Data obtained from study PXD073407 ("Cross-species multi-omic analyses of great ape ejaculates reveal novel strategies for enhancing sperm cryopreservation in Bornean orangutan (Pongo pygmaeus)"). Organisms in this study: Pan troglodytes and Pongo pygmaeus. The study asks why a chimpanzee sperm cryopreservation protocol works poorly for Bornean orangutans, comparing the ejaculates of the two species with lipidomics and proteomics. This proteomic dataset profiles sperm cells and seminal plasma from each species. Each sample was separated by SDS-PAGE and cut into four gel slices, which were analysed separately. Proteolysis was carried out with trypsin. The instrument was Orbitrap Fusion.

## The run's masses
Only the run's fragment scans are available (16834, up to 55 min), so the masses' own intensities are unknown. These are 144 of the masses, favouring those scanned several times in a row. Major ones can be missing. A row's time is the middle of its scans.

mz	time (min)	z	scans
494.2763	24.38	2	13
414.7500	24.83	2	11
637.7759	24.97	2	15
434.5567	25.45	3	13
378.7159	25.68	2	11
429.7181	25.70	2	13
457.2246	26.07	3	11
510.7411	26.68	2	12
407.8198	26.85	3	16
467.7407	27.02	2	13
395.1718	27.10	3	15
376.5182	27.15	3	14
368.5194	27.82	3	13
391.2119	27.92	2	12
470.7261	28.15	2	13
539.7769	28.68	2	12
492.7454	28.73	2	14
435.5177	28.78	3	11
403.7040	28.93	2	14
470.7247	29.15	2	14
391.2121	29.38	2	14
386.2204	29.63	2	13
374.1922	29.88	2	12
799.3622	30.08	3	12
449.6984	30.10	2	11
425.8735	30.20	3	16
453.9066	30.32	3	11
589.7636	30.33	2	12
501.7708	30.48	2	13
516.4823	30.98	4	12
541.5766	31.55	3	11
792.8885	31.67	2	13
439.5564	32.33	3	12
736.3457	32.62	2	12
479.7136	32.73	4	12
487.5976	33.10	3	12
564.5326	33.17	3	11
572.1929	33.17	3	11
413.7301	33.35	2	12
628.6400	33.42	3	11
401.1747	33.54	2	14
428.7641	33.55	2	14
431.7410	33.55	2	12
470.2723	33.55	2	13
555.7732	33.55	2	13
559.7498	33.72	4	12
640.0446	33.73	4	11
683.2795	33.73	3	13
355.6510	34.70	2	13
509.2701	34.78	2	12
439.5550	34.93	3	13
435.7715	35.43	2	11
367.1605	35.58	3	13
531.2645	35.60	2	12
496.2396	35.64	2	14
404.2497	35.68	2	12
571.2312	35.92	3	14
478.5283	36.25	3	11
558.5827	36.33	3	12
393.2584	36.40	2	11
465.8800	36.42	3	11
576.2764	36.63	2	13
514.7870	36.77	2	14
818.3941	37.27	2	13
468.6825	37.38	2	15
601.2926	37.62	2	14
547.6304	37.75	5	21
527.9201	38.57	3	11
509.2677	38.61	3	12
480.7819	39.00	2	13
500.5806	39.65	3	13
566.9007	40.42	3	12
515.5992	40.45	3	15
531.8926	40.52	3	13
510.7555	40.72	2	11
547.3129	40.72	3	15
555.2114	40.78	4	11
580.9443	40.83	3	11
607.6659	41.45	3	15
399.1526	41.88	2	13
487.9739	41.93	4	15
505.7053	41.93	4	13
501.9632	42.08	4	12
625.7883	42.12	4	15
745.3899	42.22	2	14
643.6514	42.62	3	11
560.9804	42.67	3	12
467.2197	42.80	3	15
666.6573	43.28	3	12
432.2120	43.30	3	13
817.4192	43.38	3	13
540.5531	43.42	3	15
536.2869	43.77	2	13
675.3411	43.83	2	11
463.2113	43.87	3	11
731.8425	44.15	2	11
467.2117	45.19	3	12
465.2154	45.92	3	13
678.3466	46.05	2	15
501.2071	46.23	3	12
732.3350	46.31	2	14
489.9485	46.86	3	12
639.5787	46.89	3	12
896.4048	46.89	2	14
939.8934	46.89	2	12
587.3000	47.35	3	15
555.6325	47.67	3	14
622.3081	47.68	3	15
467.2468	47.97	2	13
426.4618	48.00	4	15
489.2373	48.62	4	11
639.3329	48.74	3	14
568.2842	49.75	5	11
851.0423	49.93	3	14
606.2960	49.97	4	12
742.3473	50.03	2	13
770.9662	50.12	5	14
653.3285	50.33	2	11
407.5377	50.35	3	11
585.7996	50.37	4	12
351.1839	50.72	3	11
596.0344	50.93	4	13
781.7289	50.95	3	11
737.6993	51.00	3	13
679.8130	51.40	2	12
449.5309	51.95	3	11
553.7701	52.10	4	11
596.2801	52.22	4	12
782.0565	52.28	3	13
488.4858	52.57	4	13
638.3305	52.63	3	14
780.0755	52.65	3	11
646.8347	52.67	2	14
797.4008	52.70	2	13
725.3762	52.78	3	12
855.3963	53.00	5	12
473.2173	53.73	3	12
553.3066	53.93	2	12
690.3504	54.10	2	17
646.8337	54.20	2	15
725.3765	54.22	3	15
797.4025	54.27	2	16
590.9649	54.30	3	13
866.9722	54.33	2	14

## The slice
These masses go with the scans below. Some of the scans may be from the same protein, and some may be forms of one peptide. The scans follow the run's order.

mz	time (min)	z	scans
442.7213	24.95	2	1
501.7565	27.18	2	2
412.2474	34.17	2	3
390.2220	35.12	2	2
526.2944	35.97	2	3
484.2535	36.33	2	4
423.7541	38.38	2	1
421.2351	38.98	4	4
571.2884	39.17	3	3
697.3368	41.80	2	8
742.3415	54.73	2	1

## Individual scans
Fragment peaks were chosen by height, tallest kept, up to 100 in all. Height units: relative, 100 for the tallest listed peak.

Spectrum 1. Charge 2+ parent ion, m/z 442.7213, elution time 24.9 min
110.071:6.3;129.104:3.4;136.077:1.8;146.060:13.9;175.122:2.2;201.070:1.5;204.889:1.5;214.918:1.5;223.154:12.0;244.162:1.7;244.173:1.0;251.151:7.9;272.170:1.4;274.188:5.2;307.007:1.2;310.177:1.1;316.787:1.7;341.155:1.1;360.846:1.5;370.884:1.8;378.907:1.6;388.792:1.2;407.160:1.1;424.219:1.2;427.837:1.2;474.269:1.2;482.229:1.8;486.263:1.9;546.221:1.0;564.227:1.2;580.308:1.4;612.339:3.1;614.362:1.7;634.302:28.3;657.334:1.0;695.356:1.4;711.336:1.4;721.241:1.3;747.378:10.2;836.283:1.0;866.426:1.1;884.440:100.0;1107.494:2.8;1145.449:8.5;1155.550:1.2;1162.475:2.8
Potential peptides:
  HIC(+57.02)EGLR: 0.95
Matched peaks:
110.071,imm(H)
175.122,y1
223.154,a2
251.151,b2
474.269,y4
634.302,y5
747.378,y6
884.440,precursor

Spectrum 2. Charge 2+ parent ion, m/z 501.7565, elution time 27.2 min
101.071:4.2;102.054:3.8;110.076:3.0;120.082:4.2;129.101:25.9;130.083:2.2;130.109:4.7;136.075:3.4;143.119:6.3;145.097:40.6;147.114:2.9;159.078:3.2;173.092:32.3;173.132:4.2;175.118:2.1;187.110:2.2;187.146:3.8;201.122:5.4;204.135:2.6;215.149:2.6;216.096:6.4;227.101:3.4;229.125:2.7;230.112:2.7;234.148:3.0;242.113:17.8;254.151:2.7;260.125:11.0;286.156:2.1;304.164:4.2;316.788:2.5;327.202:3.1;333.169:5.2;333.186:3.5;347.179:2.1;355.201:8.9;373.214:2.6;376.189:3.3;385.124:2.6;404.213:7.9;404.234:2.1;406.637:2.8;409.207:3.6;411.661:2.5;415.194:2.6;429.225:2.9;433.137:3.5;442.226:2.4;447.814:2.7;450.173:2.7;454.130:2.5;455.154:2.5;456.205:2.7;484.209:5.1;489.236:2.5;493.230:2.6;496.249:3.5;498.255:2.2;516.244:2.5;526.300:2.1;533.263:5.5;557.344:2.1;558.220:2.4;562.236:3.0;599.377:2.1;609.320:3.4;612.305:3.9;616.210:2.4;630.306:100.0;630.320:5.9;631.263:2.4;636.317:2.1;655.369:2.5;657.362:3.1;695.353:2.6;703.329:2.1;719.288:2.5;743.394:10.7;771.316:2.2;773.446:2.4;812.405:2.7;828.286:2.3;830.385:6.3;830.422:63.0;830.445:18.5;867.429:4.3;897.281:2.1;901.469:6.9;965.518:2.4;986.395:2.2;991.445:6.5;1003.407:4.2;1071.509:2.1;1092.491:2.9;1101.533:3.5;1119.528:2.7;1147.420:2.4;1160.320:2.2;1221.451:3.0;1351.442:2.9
Potential peptides:
  TASLPEAGEK: 0.99
Matched peaks:
102.054,imm(E)
129.101,y1-H2O
145.097,a2
147.114,y1
159.078,AS internal
173.092,b2
201.122,SL internal
242.113,b3-H2O
260.125,b3
355.201,b4-H2O
373.214,b4
404.213,y4
442.226,y9-H2O^2
533.263,y5
612.305,y6-H2O
630.306,y6
743.394,y7
812.405,y8-H2O
830.422,y8
901.469,y9

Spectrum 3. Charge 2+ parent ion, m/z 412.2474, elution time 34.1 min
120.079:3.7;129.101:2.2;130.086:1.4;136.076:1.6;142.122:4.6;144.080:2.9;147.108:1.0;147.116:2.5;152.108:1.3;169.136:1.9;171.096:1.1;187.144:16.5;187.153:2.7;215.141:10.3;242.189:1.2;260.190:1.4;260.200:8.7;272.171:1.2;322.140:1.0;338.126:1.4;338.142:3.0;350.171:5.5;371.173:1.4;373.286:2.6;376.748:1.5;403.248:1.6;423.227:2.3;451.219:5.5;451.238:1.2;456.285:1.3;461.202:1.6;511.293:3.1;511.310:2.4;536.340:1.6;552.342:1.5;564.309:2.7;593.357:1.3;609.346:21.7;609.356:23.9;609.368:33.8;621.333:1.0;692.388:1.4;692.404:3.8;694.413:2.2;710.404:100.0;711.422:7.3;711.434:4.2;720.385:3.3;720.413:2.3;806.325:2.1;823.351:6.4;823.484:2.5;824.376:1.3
Potential peptides:
  ITTTFKL: 0.80
Matched peaks:
120.079,imm(F)
187.144,a2
215.141,b2
242.189,y2-H2O
260.200,y2
403.248,precursor-H2O^2
564.309,b5
609.356,y5
692.404,b6
710.404,y6

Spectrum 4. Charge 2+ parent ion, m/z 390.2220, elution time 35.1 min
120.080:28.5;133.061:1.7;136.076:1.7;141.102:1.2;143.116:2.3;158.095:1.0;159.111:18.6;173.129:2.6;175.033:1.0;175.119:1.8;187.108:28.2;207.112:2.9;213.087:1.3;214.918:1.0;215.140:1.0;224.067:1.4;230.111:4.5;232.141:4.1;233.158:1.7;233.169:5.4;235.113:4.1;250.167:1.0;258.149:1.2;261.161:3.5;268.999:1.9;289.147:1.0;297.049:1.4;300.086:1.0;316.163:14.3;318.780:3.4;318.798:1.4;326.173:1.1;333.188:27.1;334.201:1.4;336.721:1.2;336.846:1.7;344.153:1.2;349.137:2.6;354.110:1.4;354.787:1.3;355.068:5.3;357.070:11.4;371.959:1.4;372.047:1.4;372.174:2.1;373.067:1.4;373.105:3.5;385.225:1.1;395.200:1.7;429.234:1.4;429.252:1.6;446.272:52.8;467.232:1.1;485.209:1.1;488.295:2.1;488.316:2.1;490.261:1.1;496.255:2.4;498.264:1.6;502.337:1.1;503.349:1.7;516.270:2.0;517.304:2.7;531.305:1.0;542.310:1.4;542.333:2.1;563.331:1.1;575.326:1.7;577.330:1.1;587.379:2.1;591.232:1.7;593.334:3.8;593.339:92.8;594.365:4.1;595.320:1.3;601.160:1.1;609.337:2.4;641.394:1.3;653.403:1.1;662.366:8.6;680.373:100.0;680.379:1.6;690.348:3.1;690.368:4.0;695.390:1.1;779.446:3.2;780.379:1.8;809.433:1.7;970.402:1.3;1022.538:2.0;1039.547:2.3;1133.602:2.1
Potential peptides:
  VSFLTGR: 0.99
Matched peaks:
120.080,imm(F)
158.095,y1-NH3
159.111,a2
175.119,y1
187.108,b2
215.140,LT internal
232.141,y2
261.161,FL internal
316.163,b3-H2O
333.188,y3
429.252,b4-H2O
446.272,y4
575.326,y5-H2O
593.339,y5
662.366,y6-H2O
680.373,y6
779.446,precursor

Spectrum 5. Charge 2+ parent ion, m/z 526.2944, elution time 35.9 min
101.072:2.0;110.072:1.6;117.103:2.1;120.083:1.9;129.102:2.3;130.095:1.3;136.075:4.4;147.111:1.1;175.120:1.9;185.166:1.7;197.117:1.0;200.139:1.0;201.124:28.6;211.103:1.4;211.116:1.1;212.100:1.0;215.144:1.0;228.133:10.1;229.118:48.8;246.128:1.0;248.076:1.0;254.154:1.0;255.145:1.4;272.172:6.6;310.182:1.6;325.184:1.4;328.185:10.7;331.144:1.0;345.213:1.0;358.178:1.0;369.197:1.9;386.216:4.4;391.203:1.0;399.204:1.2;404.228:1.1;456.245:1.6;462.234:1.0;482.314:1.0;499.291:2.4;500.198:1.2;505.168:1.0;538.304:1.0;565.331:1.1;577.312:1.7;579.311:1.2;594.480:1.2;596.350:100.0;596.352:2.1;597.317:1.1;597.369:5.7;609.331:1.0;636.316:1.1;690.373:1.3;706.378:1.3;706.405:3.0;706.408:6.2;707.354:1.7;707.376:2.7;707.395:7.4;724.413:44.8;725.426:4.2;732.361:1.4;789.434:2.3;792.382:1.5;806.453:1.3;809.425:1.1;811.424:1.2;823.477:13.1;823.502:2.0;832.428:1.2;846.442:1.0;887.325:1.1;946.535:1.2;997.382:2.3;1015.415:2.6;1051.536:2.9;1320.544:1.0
Potential peptides:
  DLVQPINPR: 0.99
Matched peaks:
101.072,imm(Q)
175.120,y1
200.139,VQ-CO internal
201.124,a2
228.133,VQ internal
229.118,b2
255.145,y2-NH3
272.172,y2
325.184,VQP internal
328.185,b3
386.216,y3
456.245,b4
499.291,y4
596.352,y5
707.376,y6-NH3
724.413,y6
806.453,y7-NH3
823.477,y7

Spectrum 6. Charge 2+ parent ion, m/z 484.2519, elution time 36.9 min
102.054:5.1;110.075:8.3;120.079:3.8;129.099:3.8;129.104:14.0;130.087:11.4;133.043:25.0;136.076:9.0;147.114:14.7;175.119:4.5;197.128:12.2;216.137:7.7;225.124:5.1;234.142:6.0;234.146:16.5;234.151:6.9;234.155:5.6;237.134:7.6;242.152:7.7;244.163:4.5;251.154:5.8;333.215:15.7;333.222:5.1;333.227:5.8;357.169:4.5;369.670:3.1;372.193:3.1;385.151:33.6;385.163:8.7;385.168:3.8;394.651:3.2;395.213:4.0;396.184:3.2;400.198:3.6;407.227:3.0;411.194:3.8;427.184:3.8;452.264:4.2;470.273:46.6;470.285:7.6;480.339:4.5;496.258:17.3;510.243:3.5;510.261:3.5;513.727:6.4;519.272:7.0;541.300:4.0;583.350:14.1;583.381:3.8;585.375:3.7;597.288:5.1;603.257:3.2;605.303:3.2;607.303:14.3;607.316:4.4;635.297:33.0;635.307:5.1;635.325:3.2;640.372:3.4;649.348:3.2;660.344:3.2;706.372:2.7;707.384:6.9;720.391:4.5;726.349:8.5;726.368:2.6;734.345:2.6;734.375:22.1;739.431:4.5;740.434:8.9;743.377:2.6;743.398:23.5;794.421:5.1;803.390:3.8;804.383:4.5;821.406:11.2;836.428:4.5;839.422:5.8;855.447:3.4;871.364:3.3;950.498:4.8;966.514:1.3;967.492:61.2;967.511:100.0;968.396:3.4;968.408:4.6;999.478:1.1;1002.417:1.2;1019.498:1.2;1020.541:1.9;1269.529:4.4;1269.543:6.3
Potential peptides:
  (-17.03)-QLC(+57.02)LHVSK: 0.99
Matched peaks:
129.104,y1-H2O
130.087,y1-NH3
133.043,imm(C(cam))
147.114,y1
197.128,a2
216.137,y2-H2O
225.124,b2
234.146,y2
333.215,y3
372.193,y6^2
385.151,b3
452.264,y4-H2O
470.273,y4
583.350,y5
607.303,a5
635.297,b5
706.372,a6
726.368,y6-NH3
734.375,b6
743.377,y6
803.390,b7-H2O
804.383,b7-NH3
821.406,b7
967.511,precursor

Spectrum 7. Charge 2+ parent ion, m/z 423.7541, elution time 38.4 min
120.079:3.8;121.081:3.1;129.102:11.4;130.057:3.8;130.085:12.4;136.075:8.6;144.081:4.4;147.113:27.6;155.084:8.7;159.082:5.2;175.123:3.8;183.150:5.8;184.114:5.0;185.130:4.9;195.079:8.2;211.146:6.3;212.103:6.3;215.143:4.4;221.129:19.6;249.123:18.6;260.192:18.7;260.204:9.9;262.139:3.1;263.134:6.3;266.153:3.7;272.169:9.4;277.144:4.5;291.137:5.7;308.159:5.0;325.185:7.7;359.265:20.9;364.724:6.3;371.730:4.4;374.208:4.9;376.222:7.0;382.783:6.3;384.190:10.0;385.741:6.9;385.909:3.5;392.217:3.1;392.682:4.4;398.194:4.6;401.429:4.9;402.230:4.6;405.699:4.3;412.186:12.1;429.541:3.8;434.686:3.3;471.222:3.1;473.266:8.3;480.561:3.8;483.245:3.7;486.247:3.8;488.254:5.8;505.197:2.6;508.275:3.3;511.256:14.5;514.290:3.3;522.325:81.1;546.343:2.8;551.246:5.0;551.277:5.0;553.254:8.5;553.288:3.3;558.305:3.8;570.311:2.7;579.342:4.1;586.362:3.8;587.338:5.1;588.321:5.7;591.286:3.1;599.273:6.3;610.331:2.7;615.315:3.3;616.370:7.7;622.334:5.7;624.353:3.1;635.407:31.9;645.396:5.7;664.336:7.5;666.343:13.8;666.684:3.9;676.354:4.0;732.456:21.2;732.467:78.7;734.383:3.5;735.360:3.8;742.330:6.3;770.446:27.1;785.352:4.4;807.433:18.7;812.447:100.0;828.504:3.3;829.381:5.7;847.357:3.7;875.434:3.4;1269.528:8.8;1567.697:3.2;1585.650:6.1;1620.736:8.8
Potential peptides:
  NPLYVLK: 0.99
Matched peaks:
129.102,y1-H2O
130.085,y1-NH3
136.075,imm(Y)
147.113,y1
195.079,b2-NH3
212.103,b2
260.192,y2
308.159,b3-NH3
325.185,b3
359.265,y3
374.208,PLY internal
376.222,LYV internal
471.222,b4-NH3
488.254,b4
522.325,y4
586.362,PLYVL internal
635.407,y5
732.467,y6

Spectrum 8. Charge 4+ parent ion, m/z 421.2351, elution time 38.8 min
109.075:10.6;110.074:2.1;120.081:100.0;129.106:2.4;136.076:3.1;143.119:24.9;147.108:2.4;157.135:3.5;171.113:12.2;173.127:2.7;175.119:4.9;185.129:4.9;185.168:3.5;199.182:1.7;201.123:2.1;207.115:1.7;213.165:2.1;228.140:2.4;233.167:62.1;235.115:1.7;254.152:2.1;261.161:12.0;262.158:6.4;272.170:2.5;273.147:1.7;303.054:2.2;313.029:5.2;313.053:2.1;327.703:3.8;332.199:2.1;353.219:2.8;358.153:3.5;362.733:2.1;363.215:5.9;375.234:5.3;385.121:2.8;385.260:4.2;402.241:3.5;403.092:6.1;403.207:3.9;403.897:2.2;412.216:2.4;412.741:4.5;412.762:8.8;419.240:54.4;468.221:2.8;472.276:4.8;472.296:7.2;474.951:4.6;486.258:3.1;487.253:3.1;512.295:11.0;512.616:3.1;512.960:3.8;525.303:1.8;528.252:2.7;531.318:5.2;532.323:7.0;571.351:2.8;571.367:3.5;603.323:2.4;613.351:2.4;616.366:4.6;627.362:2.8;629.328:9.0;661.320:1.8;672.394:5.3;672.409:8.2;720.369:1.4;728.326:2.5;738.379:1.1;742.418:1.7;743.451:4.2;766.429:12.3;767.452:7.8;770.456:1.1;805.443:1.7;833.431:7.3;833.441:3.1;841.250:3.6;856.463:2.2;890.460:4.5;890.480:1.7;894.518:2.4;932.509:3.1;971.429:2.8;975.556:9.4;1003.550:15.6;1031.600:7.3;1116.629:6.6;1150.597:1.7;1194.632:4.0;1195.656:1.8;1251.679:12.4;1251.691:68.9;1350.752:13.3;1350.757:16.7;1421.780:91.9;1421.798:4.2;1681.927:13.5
Potential peptides:
  FLAVGYHKPHIPFR: 0.99
Matched peaks:
110.074,imm(H)
120.081,imm(F)
136.076,imm(Y)
143.119,AV-CO internal
157.135,LA-CO internal
171.113,AV internal
175.119,y1
185.129,LA internal
233.167,a2
261.161,b2
332.199,b3
358.153,GYH internal
363.215,HKP internal
419.240,y3
512.295,y13^3
532.323,y4
766.429,y6
894.518,y7
1031.600,y8
1150.597,b10
1194.632,y9
1251.679,y10
1350.752,y11
1421.780,y12
1681.927,precursor

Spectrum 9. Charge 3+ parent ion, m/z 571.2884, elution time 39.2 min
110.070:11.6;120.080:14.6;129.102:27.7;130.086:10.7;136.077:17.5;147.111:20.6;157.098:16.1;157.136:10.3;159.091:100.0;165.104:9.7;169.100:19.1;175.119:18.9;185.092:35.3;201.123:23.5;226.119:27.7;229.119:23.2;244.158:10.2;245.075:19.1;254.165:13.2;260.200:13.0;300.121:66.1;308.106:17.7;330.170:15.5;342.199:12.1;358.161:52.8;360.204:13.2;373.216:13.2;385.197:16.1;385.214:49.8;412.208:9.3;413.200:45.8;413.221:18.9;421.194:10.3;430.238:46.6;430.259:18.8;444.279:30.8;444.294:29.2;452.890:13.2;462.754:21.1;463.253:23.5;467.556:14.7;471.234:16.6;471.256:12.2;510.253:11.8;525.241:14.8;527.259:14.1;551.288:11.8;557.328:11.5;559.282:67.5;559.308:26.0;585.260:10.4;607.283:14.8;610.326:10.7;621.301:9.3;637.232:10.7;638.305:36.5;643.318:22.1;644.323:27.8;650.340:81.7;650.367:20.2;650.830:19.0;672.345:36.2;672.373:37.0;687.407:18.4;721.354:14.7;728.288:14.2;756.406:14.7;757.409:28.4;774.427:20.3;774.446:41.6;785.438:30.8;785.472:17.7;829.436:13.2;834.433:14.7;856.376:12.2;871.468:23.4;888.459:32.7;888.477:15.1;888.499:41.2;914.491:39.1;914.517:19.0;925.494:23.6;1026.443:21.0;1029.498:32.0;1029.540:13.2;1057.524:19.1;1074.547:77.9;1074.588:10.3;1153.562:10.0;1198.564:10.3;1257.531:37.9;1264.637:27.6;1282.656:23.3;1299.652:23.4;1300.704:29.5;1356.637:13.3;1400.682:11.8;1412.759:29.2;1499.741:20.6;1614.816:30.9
Potential peptides:
  PSDIPQWNSDKPSLK: 0.99
Matched peaks:
129.102,y1-H2O
130.086,y1-NH3
147.111,y1
157.098,a2
159.091,imm(W)
185.092,b2
260.200,y2
300.121,b3
413.200,b4
444.279,y4
510.253,b5
638.305,b6
650.340,y11^2
687.407,y6
757.409,y7-NH3
774.427,y7
871.468,y8-NH3
888.477,y8
1057.524,y9-NH3
1074.547,y9
1282.656,y11-NH3
1299.652,y11
1412.759,y12
1614.816,y14

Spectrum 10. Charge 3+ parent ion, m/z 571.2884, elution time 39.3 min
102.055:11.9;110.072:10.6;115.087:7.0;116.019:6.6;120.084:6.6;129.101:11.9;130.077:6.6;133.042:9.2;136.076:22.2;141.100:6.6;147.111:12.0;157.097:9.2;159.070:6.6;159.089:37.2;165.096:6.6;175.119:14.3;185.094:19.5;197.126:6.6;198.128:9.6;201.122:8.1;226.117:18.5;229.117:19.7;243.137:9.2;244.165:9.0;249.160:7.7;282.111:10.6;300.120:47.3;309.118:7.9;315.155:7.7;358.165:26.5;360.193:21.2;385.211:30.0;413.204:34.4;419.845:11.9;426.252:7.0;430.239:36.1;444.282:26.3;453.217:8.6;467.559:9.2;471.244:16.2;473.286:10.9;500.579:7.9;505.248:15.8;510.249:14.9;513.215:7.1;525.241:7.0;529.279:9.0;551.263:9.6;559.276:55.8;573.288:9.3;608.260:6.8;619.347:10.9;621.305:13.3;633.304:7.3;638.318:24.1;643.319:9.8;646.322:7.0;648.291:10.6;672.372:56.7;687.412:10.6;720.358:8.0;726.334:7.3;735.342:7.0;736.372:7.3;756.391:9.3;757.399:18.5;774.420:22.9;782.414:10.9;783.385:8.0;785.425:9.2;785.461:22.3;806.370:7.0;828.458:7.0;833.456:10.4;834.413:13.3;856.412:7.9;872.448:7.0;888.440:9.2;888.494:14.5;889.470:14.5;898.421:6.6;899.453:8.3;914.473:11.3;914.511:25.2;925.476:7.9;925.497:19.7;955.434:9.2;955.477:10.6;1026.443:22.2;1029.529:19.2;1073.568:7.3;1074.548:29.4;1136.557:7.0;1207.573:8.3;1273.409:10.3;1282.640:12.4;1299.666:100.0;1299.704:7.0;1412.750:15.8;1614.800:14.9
Same precursor as scan 9 and at about the same time. The peaks in common include that scan's y1, y4, y6, y8, y9, y11, y12 and y14.
Potential peptides:
  PSDIPQWNSDKPSLK: 0.99
Matched peaks:
129.101,y1-H2O
147.111,y1
157.097,a2
159.089,imm(W)
185.094,b2
282.111,b3-H2O
300.120,b3
385.211,a4
413.204,b4
444.282,y4
510.249,b5
529.279,y9-NH3^2
638.318,b6
687.412,y6
757.399,y7-NH3
783.385,b14^2
806.370,b7-H2O
888.494,y8
1074.548,y9
1282.640,y11-NH3
1299.666,y11
1412.750,y12
1614.800,y14

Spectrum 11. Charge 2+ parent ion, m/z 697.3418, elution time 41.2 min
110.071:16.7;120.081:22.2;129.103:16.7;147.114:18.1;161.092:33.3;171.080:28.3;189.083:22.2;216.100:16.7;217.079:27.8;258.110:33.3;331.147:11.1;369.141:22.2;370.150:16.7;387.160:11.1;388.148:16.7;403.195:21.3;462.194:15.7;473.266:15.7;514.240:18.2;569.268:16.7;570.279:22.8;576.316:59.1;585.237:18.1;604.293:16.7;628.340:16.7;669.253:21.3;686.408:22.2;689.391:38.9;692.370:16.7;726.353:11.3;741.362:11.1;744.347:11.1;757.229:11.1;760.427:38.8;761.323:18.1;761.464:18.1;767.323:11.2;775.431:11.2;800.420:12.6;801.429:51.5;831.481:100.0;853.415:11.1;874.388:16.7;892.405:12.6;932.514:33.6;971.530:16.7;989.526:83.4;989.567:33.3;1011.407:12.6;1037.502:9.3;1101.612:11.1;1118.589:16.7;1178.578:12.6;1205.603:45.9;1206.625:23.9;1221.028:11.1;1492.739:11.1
Potential peptides:
  STSEGTAALGC(+57.02)LVK: 0.90
Matched peaks:
129.103,y1-H2O
147.114,y1
161.092,a2
171.080,b2-H2O
189.083,b2
217.079,SE internal
258.110,b3-H2O
576.316,y5
689.391,y6
760.427,y7
831.481,y8
932.514,y9
971.530,y10-H2O
989.526,y10
1118.589,y11
1205.603,y12

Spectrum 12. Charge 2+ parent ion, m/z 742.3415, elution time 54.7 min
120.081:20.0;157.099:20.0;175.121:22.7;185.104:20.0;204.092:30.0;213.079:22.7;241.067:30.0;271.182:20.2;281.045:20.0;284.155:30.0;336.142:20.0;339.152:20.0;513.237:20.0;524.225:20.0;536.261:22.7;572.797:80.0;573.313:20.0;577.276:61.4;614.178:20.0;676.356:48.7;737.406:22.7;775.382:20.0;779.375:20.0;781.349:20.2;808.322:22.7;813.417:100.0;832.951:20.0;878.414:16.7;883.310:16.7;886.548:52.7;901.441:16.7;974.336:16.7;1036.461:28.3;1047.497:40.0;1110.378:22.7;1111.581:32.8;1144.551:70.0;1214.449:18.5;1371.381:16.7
Potential peptides:
  C(+39.99)PVPSFHVELC(+57.02)R: 0.75
Matched peaks:
120.081,imm(F)
175.121,y1
241.067,b2
524.225,b5
572.797,y9^2
577.276,y4
676.356,y5
813.417,y6
1036.461,b9
1047.497,y8
1144.551,y9

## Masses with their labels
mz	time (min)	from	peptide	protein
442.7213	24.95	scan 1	HIC(+57.02)EGLR	Carboxypeptidase Z (G2HIH6)
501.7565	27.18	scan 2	TASLPEAGEK	IDS
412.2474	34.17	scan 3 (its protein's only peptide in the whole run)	ITTTFKL (uncertain)	DNAH1, if the peptide is right (rests on one peptide)
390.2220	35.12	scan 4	VSFLTGR	IDS
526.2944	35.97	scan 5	DLVQPINPR	GAS6 isoform 1 (A0A2J8IMD7)
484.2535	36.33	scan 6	(-17.03)-QLC(+57.02)LHVSK	GALNT6
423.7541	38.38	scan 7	NPLYVLK	CPB2
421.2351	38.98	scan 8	FLAVGYHKPHIPFR	IDS
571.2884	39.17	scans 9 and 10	PSDIPQWNSDKPSLK	IDS
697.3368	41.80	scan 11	STSEGTAALGC(+57.02)LVK	IGHG2 isoform 1 (A0A2J8IYF0)
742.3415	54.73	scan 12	C(+39.99)PVPSFHVELC(+57.02)R (uncertain)	IDS, if the peptide is right

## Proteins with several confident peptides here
- Scans 2, 4, 8, 9 and 10: 4 peptides of Iduronate 2-sulfatase (IDS, K6ZGI9). These scans cover residues 89-95, 220-233, 367-376 and 469-483 of its 550 residues. Scan 12 may belong here too.